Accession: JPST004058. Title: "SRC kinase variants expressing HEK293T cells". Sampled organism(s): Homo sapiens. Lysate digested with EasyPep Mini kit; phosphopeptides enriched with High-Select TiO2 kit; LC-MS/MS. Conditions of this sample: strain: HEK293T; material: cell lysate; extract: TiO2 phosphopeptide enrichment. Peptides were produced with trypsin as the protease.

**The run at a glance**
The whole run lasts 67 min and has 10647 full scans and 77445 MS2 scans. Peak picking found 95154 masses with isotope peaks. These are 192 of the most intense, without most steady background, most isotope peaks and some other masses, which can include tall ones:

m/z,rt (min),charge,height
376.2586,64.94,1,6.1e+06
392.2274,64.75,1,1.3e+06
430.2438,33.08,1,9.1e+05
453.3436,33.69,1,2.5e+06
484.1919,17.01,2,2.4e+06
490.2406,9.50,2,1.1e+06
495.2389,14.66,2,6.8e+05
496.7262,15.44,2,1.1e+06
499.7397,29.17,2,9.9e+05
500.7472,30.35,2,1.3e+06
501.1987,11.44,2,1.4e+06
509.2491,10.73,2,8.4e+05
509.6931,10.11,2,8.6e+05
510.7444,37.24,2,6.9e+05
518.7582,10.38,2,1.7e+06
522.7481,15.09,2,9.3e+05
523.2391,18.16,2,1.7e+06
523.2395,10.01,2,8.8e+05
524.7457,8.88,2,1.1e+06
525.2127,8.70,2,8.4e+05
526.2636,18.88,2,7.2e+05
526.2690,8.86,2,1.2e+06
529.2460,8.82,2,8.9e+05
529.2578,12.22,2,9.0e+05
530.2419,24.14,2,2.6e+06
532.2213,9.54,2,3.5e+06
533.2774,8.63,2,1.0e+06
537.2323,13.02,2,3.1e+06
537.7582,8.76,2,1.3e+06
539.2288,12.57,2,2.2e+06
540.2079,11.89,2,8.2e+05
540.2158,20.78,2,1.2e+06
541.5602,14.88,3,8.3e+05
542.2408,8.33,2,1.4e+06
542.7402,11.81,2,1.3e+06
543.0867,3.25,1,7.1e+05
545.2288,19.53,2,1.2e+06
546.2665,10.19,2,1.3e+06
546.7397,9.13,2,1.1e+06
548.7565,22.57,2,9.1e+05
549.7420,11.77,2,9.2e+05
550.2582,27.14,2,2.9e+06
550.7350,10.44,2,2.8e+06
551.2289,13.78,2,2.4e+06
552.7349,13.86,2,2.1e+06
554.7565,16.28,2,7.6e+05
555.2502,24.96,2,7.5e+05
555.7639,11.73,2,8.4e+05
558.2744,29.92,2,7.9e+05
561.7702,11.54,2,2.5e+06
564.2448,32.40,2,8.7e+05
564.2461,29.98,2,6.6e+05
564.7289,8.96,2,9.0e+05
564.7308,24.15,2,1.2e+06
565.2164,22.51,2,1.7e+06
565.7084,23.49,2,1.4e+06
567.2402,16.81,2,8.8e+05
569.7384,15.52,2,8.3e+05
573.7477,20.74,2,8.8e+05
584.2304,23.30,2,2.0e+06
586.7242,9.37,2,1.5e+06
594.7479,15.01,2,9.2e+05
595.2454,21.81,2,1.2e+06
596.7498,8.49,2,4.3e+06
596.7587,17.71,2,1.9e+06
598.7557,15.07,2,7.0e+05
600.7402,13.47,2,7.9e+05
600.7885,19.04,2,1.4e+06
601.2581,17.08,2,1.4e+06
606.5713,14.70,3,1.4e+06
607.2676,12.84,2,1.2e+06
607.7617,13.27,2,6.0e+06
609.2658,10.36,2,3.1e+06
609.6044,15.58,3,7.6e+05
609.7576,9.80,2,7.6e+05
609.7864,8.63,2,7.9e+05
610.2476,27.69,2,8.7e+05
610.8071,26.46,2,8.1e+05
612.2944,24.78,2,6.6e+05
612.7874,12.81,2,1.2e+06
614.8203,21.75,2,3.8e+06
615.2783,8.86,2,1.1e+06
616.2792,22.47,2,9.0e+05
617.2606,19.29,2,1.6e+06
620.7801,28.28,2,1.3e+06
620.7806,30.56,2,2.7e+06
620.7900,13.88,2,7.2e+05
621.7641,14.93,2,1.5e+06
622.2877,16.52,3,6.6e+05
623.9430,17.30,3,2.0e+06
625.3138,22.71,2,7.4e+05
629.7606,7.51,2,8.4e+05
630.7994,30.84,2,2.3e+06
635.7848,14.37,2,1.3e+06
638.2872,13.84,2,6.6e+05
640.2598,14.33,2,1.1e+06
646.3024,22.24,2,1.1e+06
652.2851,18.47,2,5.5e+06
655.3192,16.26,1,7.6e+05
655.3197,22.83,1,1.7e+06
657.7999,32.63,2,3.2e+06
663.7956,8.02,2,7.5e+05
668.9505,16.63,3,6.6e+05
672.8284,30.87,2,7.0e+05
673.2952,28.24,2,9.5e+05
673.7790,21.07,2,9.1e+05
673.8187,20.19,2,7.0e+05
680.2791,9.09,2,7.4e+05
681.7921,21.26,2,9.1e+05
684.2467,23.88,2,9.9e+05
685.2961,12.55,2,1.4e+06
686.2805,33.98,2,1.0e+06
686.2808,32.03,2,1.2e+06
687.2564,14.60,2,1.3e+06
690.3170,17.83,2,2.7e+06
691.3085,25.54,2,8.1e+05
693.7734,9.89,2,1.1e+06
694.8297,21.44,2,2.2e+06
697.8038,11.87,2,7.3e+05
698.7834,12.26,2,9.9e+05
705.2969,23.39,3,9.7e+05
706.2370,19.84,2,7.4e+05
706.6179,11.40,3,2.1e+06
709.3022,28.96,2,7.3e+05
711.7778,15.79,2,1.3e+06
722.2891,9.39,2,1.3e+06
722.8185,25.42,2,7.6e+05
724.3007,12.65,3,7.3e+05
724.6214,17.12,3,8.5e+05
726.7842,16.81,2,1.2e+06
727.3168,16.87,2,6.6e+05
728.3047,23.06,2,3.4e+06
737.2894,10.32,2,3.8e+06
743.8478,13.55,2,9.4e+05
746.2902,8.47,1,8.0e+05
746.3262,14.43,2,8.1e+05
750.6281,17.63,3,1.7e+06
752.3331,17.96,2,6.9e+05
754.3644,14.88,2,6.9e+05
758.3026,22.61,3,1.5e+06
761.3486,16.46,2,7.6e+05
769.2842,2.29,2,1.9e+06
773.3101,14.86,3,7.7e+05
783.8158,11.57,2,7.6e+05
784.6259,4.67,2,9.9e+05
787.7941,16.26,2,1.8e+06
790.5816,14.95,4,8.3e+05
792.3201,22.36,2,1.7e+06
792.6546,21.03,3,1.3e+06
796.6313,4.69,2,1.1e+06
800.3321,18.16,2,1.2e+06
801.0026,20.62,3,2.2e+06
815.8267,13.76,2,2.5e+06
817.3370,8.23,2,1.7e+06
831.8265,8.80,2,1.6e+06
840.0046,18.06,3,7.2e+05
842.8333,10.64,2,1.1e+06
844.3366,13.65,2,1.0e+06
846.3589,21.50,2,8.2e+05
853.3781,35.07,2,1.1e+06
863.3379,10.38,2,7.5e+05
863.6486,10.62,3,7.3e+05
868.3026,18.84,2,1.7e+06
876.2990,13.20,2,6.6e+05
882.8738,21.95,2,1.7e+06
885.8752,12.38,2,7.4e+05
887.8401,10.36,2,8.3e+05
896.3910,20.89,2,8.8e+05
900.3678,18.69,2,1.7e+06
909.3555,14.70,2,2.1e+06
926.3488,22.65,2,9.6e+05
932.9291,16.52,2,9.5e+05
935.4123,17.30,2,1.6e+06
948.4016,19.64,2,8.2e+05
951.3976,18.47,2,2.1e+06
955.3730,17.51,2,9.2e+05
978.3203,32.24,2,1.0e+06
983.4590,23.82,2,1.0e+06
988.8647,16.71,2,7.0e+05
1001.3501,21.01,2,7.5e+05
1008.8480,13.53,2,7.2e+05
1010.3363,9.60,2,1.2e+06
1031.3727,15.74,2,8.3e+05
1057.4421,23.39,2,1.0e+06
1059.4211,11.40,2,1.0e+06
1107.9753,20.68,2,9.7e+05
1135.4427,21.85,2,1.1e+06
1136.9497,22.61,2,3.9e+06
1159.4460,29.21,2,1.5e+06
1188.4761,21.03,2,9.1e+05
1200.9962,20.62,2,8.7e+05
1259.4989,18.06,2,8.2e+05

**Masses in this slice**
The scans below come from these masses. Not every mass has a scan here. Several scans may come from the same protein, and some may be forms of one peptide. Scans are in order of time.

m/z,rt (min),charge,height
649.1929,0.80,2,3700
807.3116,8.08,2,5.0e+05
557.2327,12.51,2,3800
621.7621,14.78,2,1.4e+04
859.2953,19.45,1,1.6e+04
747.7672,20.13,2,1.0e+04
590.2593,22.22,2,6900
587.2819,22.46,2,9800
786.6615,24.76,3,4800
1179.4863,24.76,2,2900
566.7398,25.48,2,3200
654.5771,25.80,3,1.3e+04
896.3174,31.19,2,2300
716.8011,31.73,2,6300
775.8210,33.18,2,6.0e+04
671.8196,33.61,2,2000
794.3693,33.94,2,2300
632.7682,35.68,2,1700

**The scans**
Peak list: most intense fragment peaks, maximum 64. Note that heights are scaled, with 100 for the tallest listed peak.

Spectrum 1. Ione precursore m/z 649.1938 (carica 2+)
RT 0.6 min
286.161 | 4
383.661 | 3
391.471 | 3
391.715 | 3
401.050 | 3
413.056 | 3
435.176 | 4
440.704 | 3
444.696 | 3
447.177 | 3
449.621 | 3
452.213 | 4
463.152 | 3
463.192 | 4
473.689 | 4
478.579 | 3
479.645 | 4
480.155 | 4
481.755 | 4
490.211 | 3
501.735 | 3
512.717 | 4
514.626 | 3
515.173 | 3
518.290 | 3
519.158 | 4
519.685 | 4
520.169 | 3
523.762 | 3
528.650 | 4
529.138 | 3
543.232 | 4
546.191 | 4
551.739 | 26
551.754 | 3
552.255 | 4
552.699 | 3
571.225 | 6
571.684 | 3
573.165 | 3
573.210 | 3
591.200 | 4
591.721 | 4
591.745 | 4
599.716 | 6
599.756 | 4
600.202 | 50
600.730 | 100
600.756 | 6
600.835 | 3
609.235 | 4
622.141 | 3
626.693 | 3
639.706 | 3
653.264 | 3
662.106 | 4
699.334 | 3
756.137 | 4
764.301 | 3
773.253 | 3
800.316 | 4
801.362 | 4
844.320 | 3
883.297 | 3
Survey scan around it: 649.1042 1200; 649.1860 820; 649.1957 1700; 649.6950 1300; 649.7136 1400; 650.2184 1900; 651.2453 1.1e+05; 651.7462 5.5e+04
Fragment matches:
mz,ion
800.316,y6
653.264,y5-H2O
435.176,y7-H3PO4++
529.138,b4-H3PO4
600.202,parent-H3PO4++
What it could be:
* S[Phospho]YS[Phospho]EHDDER (0.45)
* SY[Phospho]S[Phospho]EHDDER (0.30)
* S[Phospho]Y[Phospho]SEHDDER (0.10)

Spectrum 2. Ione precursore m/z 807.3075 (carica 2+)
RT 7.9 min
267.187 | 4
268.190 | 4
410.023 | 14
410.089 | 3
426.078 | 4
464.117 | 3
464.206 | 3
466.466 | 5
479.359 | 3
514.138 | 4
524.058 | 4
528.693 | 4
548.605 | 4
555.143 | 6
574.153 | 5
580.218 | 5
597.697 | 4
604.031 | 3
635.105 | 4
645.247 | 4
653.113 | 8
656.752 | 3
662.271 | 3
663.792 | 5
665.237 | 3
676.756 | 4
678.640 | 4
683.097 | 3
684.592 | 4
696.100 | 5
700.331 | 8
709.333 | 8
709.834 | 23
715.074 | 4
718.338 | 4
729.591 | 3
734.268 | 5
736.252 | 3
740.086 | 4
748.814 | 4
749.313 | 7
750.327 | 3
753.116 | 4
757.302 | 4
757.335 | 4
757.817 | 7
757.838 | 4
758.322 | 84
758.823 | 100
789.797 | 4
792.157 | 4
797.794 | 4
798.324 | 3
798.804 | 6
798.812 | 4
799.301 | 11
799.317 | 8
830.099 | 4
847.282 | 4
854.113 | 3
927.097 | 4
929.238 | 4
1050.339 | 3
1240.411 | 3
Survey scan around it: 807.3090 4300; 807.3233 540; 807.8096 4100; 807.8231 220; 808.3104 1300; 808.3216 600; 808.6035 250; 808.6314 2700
Fragment matches:
mz,ion
847.282,y7
734.268,b12++
662.271,y6-H3PO4
750.327,b6-NH3
758.322,parent-H3PO4++
798.804,parent-NH3++
758.823,parent-H3PO4++ isotope
What it could be:
* RKSLS[Phospho]DSESDDS[Phospho]K (0.25)
* RKSLS[Phospho]DSES[Phospho]DDSK (0.15)
* RKS[Phospho]LSDSESDDS[Phospho]K (0.15)
* RKS[Phospho]LSDSES[Phospho]DDSK (0.10)

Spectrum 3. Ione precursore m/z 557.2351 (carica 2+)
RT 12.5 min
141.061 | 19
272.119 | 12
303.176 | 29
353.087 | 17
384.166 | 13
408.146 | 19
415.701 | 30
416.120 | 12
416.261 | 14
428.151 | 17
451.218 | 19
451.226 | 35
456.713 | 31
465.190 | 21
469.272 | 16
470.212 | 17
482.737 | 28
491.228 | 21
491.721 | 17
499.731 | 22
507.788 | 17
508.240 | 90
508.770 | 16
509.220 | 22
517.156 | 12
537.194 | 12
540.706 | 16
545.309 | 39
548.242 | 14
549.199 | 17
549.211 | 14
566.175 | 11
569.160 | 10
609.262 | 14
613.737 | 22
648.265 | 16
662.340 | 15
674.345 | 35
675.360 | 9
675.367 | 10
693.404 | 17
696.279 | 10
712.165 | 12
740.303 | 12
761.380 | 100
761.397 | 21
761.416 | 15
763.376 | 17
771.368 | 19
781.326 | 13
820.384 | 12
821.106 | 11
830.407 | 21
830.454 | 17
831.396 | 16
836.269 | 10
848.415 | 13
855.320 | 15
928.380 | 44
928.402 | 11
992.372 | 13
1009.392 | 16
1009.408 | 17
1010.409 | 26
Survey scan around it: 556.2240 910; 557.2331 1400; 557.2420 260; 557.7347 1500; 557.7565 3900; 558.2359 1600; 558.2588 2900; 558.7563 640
Fragment matches:
mz,ion
303.176,y2 +QR
416.261,y3 +I
545.309,y4 +E
674.345,y5 +E
761.380,y6 +S
928.380,y7 +S[Phospho]
353.087,b3 +NAS[Phospho]
569.160,b5 +SE
830.407,y7-H3PO4
415.701,y7-H3PO4++
451.226,y8-H3PO4++
508.240,parent-H3PO4++
What it could be:
* NAS[Phospho]SEEIQR (0.98)

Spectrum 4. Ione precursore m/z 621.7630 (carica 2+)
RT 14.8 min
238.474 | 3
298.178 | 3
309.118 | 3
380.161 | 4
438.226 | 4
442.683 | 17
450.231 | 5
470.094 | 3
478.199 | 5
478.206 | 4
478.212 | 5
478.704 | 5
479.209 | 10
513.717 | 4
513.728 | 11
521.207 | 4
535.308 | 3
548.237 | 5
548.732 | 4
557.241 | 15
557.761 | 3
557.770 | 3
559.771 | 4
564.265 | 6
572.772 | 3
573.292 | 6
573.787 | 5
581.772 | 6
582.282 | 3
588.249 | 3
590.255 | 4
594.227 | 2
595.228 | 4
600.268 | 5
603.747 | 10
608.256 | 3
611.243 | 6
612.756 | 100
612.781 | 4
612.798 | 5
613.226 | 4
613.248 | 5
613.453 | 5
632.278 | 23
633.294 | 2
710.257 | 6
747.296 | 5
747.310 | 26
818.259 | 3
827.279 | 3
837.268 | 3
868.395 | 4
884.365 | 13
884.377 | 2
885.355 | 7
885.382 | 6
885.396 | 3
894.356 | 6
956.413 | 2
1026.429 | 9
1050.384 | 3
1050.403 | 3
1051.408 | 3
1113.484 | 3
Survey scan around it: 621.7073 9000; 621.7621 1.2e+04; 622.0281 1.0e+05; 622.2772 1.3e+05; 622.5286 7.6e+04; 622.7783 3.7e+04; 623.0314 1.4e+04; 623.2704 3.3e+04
Fragment matches:
mz,ion
632.278,y4
747.310,y5 +D
884.365,y6 +H
442.683,y6++
478.206,y7++ +A
1026.429,y8 +A
513.728,y8++
1113.484,y9 +S
557.241,y9++
611.243,b6
548.237,y9-H2O++
548.732,y9-NH3++
1050.384,b9-H2O
572.772,parent-H3PO4++
612.756,parent-H2O++
613.248,parent-NH3++
What it could be:
* ESAAHDY[Phospho]TLR (0.99)

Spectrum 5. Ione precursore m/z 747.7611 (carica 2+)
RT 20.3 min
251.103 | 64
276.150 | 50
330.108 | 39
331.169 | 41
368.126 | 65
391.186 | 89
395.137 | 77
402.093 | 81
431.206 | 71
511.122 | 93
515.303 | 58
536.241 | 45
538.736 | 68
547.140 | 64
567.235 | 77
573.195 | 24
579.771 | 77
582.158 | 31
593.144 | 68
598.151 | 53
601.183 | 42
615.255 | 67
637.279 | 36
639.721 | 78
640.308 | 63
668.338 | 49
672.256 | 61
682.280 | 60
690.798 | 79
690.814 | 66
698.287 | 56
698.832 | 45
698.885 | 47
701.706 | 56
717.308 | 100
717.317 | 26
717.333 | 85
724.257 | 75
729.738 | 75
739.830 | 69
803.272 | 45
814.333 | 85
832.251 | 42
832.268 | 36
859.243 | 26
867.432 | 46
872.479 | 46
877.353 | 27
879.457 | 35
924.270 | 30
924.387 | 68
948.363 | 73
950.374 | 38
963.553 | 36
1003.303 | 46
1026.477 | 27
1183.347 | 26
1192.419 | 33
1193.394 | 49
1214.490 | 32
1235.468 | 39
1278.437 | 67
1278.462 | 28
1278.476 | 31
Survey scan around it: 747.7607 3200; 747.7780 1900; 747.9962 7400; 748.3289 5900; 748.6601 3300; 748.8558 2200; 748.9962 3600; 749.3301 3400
Fragment matches:
mz,ion
276.150,y2 +EK
391.186,y3 +D
717.308,y5 +YY
877.353,y6 +C[Carbamidomethyl]
948.363,y7 +A
1278.437,y9 +SY[Phospho]
639.721,y9++
547.140,b4
536.241,y4-H2O
What it could be:
* ESSY[Phospho]AC[Carbamidomethyl]YYDEK (0.90)
* ESS[Phospho]YAC[Carbamidomethyl]YYDEK (0.10)

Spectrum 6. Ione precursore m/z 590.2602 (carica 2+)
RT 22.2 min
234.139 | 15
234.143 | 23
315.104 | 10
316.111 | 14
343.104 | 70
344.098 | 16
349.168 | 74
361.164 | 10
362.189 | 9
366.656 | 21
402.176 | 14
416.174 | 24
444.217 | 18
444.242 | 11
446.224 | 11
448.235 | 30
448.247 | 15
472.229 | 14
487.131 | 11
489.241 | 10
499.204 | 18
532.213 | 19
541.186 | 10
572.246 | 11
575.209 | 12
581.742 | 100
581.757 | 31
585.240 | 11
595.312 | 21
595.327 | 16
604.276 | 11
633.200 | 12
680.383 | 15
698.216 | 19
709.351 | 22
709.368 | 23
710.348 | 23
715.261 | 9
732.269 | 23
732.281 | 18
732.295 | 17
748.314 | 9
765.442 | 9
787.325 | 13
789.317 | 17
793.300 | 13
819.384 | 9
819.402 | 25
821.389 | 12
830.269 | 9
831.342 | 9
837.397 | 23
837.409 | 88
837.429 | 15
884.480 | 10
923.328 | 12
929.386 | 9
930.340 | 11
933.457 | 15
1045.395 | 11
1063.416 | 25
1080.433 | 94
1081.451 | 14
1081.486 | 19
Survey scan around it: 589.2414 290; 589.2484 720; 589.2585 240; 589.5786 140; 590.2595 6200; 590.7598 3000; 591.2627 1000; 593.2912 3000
Fragment matches:
mz,ion
234.143,y2 +SK
349.168,y3 +D
448.235,y4 +V
595.312,y5 +F
709.351,y6 +N
837.409,y7 +Q
1080.433,y8 +Y[Phospho]
343.104,b2 +VY[Phospho]
732.281,b5 +QNF
831.342,b6 +V
819.402,y7-H2O
1063.416,y8-NH3
532.213,y8-NH3++
315.104,a2
581.742,parent-NH3++
489.241,int QNFV
633.200,int Y[Phospho]QNF
What it could be:
* VY[Phospho]QNFVDSK (0.99)

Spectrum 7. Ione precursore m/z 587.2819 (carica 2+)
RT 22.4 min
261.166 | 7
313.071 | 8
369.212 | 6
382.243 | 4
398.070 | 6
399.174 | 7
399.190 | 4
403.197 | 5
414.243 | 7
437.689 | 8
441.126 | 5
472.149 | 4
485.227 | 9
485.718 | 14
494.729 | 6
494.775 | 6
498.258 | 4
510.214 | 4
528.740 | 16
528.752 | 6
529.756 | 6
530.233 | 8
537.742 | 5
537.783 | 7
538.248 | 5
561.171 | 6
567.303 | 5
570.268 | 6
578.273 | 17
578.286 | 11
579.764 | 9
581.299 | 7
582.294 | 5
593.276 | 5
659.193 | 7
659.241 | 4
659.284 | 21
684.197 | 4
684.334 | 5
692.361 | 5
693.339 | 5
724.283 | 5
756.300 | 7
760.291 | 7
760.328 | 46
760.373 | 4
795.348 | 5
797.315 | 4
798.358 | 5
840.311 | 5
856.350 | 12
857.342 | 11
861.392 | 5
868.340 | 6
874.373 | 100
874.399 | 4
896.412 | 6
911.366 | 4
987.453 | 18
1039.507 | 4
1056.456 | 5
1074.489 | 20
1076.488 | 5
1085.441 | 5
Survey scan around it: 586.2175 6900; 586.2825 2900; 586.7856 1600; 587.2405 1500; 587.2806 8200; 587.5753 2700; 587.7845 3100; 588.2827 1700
Fragment matches:
mz,ion
659.284,y5
760.328,y6 +T
874.373,y7 +N
437.689,y7++
987.453,y8 +L
1074.489,y9 +S
537.742,y9++
414.243,b4
856.350,y7-H2O
857.342,y7-NH3
485.227,y8-H2O++
485.718,y8-NH3++
528.740,y9-H2O++
498.258,b5-NH3
578.273,parent-H2O++
538.248,y9++ isotope
What it could be:
* VSLNTY[Phospho]TPAK (0.99)

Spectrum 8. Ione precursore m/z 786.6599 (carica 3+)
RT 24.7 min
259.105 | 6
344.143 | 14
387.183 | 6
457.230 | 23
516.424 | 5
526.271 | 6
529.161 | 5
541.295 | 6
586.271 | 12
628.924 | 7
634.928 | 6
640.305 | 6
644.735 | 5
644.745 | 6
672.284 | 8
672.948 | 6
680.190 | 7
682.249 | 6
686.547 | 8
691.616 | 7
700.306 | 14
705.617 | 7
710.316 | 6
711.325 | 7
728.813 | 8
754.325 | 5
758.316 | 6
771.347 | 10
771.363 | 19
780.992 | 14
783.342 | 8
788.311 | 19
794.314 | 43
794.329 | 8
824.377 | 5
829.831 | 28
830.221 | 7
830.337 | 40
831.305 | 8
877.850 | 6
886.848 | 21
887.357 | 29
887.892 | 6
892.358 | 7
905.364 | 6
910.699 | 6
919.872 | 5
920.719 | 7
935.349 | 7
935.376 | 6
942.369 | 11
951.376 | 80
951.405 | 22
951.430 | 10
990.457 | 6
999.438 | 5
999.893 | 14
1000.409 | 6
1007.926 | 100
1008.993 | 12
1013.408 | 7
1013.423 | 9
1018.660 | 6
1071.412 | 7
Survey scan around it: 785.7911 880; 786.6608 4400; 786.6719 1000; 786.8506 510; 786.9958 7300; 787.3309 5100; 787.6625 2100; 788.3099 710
Fragment matches:
mz,ion
644.735,y10++
794.314,y13++ +PTT
829.831,y14++ +A
886.848,y15++ +N
951.376,y16++ +E
1007.926,y17++ +I
672.284,y17+++
344.143,b3 +DDI
457.230,b4 +I
586.271,b5 +E
700.306,b6 +N
771.347,b7 +A
905.364,b15++
387.183,y3-H2O
877.850,y15-H2O++
942.369,y16-H2O++
754.325,b7-NH3
951.430,b9-H2O
710.316,b13-H2O++
780.992,parent-NH3+++
830.337,y14++ isotope
887.357,y15++ isotope
What it could be:
* DDIIENAPTTHTEEY[Phospho]SGEEK (0.90)

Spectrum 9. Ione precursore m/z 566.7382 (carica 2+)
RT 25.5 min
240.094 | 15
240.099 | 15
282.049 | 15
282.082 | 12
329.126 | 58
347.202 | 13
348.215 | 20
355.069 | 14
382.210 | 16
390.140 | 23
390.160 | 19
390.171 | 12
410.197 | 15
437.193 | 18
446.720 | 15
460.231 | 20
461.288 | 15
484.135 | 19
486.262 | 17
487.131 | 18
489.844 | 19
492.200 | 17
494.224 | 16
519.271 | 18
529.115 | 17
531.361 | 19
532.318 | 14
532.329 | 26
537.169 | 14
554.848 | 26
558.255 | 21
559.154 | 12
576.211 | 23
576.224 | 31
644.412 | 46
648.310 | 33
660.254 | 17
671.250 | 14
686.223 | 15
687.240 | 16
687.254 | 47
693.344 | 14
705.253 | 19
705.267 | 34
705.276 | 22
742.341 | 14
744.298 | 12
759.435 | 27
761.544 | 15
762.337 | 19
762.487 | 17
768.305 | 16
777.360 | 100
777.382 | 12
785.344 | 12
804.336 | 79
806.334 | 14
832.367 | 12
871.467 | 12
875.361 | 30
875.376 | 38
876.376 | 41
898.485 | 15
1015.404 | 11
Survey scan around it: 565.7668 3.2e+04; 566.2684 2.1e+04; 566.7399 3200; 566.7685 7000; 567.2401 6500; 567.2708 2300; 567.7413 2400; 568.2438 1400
Fragment matches:
mz,ion
390.140,y2 +Y[Phospho]K
576.224,y3 +W
705.267,y4 +E
804.336,y5 +V
875.376,y6 +A
687.254,y4-H2O
240.099,b2-H2O
876.376,y6 isotope
What it could be:
* EQAVEWY[Phospho]K (0.99)

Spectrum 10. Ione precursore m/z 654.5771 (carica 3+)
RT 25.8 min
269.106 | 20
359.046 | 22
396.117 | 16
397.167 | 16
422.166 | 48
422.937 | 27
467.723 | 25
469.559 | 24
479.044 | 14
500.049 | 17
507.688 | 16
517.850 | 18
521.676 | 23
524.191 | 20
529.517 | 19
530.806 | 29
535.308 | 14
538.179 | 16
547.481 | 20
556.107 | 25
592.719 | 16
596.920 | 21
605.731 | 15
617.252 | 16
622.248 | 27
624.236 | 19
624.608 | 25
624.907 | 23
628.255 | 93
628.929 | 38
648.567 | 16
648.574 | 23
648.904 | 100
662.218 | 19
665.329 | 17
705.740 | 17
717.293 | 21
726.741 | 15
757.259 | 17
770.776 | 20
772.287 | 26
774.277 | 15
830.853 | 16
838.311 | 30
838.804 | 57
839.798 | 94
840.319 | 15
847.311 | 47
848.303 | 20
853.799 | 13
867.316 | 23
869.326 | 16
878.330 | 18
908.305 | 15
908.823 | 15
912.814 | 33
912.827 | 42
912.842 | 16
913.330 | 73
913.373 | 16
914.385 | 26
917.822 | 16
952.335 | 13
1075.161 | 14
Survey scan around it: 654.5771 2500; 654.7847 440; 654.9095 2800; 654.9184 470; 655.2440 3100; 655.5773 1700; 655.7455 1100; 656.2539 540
Fragment matches:
mz,ion
422.166,y3 +C[Carbamidomethyl]DK
726.741,y9++
847.311,y11++ +QL
912.827,y12++ +M
269.106,b2 +HM
397.167,b3 +Q
592.719,b8++
770.776,b10++ +Y[Phospho]L
908.305,b12++ +C[Carbamidomethyl]D
774.277,y10-H2O++
838.311,y11-H2O++
838.804,y11-NH3++
648.574,parent-H2O+++
648.904,parent-NH3+++
913.330,y12++ isotope
What it could be:
* HMQLY[Phospho]C[Carbamidomethyl]DRY[Phospho]LC[Carbamidomethyl]DK (0.99)

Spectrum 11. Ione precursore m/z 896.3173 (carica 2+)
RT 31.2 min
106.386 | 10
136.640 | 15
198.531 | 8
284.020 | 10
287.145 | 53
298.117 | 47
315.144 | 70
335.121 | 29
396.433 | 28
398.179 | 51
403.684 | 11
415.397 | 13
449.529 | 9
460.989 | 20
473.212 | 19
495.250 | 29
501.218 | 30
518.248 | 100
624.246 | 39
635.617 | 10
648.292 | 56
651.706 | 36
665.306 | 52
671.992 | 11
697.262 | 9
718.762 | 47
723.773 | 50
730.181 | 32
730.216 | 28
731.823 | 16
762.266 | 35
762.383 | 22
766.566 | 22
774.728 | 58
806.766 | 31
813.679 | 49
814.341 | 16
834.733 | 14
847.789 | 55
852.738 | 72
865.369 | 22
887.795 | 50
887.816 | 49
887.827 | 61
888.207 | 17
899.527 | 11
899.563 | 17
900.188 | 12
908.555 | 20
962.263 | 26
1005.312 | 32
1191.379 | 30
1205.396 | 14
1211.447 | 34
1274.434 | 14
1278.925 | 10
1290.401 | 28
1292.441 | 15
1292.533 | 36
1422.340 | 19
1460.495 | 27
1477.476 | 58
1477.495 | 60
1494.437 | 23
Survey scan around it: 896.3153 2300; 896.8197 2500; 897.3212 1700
Fragment matches:
mz,ion
518.248,y5
1477.495,y11
315.144,b2 +WQ
501.218,b4 +GE
298.117,b2-NH3
287.145,a2
473.212,a4
887.795,parent-NH3++
What it could be:
* WQGETWY[Phospho]Y[Phospho]GPC[Carbamidomethyl]GK (0.65)
* WQGET[Phospho]WY[Phospho]YGPC[Carbamidomethyl]GK (0.15)
* WQGET[Phospho]WYY[Phospho]GPC[Carbamidomethyl]GK (0.10)

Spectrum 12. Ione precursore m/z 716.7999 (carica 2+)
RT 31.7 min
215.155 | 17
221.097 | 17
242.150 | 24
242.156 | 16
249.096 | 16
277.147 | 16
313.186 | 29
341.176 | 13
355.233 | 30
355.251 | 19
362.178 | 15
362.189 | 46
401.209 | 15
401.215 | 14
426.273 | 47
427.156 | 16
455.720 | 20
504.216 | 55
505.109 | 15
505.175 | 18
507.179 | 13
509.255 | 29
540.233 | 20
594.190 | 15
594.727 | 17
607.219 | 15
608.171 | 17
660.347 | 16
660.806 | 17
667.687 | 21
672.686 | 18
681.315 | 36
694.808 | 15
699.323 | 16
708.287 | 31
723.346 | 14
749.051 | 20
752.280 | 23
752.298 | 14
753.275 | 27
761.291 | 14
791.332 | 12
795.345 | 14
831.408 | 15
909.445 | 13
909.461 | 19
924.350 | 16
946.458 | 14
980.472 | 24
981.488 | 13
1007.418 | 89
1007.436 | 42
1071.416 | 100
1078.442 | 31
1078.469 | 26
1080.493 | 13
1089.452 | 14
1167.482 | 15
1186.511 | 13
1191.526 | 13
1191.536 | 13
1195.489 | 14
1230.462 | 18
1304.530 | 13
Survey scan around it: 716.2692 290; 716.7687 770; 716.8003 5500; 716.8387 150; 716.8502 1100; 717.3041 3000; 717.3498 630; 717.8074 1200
Fragment matches:
mz,ion
681.315,y6
924.350,y7 +Y[Phospho]
1071.416,y8 +F
249.096,b2 +[Gln->pyro-Glu]-QH
362.178,b3 +L
509.255,b4 +F
752.280,b5 +Y[Phospho]
1167.482,y9-NH3
1304.530,y10-NH3
708.287,parent-NH3++
What it could be:
* [Gln->pyro-Glu]-QHLFY[Phospho]GQYEGK (0.85)

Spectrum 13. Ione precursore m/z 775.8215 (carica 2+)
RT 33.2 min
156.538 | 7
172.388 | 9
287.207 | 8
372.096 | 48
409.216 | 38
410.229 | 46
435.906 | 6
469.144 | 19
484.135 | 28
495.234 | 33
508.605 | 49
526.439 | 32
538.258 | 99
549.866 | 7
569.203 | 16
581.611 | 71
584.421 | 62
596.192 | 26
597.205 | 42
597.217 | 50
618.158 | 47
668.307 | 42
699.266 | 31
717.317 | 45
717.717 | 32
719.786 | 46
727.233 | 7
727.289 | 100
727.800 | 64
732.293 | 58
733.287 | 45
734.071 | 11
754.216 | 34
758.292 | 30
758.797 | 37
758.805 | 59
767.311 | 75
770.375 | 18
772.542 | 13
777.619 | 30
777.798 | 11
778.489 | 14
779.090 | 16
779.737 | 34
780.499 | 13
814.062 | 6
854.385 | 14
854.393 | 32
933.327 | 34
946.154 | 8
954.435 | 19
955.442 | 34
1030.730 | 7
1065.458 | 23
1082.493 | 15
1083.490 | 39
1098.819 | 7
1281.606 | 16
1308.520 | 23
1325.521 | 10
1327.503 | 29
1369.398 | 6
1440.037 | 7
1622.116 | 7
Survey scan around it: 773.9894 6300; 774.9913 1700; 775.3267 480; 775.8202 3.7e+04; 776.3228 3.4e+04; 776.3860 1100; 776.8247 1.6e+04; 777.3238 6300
Fragment matches:
mz,ion
409.216,y3 +FSR
538.258,y4 +E
954.435,y7 +TWE
1082.493,y8 +Q
1325.521,y9 +Y[Phospho]
727.289,y10++ +Q
469.144,b3 +PQY[Phospho]
597.205,b4 +Q
1065.458,y8-NH3
767.311,parent-NH3++
What it could be:
* PQY[Phospho]QTWEEFSR (0.99)

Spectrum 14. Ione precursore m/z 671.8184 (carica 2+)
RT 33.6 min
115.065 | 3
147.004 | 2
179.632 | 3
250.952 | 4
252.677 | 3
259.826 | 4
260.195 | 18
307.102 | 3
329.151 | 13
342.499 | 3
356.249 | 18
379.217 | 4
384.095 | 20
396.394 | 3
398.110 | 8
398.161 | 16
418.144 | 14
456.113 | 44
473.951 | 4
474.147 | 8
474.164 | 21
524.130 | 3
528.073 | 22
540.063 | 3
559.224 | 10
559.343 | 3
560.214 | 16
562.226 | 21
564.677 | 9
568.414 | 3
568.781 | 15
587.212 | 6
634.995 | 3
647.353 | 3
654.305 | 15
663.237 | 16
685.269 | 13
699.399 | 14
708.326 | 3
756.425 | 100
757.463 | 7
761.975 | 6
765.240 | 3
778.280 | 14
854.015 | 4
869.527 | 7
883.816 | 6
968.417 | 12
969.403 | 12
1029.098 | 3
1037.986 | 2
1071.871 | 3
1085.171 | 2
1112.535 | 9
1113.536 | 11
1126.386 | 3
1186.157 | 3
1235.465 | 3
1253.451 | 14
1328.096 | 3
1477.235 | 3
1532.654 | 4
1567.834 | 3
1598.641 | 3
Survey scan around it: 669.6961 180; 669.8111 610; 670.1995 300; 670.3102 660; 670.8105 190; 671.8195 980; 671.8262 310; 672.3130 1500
Fragment matches:
mz,ion
260.195,y2 +LK
699.399,y6
756.425,y7 +G
1112.535,y9 +Y[Phospho]L
587.212,b4
456.113,b3-H2O
1113.536,y9 isotope
What it could be:
* ETY[Phospho]LGPNEVLK (0.90)

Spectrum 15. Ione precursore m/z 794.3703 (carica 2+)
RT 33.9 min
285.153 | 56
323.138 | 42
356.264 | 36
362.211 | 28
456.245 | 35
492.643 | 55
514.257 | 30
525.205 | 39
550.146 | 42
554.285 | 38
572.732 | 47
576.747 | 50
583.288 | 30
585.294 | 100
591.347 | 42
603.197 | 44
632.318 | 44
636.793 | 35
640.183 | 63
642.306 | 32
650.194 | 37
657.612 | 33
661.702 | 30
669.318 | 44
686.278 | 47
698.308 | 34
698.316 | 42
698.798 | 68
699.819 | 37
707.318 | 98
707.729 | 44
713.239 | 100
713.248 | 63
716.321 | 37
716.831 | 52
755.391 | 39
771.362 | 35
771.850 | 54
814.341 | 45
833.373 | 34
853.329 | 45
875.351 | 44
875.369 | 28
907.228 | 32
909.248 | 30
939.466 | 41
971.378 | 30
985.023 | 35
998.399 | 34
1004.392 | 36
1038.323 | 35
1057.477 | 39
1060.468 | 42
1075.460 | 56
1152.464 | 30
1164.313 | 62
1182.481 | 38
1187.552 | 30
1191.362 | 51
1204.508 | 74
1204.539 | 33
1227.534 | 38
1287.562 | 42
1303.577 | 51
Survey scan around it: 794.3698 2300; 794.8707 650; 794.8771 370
Fragment matches:
mz,ion
1075.460,y8
1204.508,y9 +E
1303.577,y10 +V
716.321,y11++ +Q
285.153,b3 +GVQ
642.306,b6 +VEE
755.391,b7 +I
707.318,y11-H2O++
What it could be:
* GVQVEEIY[Phospho]DLQSK (0.98)

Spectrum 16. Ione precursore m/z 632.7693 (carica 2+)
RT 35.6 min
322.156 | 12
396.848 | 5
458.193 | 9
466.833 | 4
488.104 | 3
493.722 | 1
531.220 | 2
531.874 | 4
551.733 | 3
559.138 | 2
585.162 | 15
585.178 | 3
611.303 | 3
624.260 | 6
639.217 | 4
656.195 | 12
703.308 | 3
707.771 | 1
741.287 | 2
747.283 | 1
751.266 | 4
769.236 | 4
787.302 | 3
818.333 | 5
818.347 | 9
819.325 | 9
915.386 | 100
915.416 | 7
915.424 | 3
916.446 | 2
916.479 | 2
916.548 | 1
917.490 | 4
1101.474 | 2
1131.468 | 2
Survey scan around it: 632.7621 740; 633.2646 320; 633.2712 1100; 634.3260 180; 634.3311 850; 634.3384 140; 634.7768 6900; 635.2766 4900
Fragment matches:
mz,ion
703.308,y5
818.333,y6 +D
915.386,y7 +P
458.193,y7++
1101.474,y8 +W
322.156,a2
624.260,parent-NH3++
488.104,int DEY[Phospho]
585.162,int PDEY[Phospho]
656.195,int PDEY[Phospho]A
What it could be:
* YWPDEY[Phospho]ALK (0.99)

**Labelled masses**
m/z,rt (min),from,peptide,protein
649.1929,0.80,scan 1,S[Phospho]YS[Phospho]EHDDER (site uncertain),NXF1
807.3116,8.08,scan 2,RKSLS[Phospho]DSESDDS[Phospho]K (only a guess),"CBX3, if the peptide is right"
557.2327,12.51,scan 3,NAS[Phospho]SEEIQR,NXF1
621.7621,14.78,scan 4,ESAAHDY[Phospho]TLR,PTPN11
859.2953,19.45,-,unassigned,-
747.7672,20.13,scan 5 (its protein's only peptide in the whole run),ESSY[Phospho]AC[Carbamidomethyl]YYDEK (site uncertain),LGMN (rests on one peptide)
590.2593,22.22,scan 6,VY[Phospho]QNFVDSK,ERCC6
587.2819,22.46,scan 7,VSLNTY[Phospho]TPAK,PPIP5K2
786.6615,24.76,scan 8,DDIIENAPTTHTEEY[Phospho]SGEEK,PRMT5
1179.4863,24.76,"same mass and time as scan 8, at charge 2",DDIIENAPTTHTEEY[Phospho]SGEEK,PRMT5
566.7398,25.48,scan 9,EQAVEWY[Phospho]K,SPAST
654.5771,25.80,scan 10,HMQLY[Phospho]C[Carbamidomethyl]DRY[Phospho]LC[Carbamidomethyl]DK,MCM5
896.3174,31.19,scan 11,WQGETWY[Phospho]Y[Phospho]GPC[Carbamidomethyl]GK (site uncertain),BAZ2A
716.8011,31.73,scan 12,[Gln->pyro-Glu]-QHLFY[Phospho]GQYEGK,IPO9
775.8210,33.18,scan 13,PQY[Phospho]QTWEEFSR,SRP9
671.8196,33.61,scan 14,ETY[Phospho]LGPNEVLK,TASOR
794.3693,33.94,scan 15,GVQVEEIY[Phospho]DLQSK,BAP1
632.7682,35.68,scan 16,YWPDEY[Phospho]ALK,PTPN11

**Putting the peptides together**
- Scans 1 and 3: 2 peptides of Nuclear RNA export factor 1 (NXF1, Q9UBU9). These scans cover residues 7-15 and 538-546 of its 619 residues.
- Scans 4 and 16: 2 peptides of Tyrosine-protein phosphatase non-receptor type 11 (PTPN11, Q06124). These scans cover residues 370-378 and 390-399 of its 593 residues.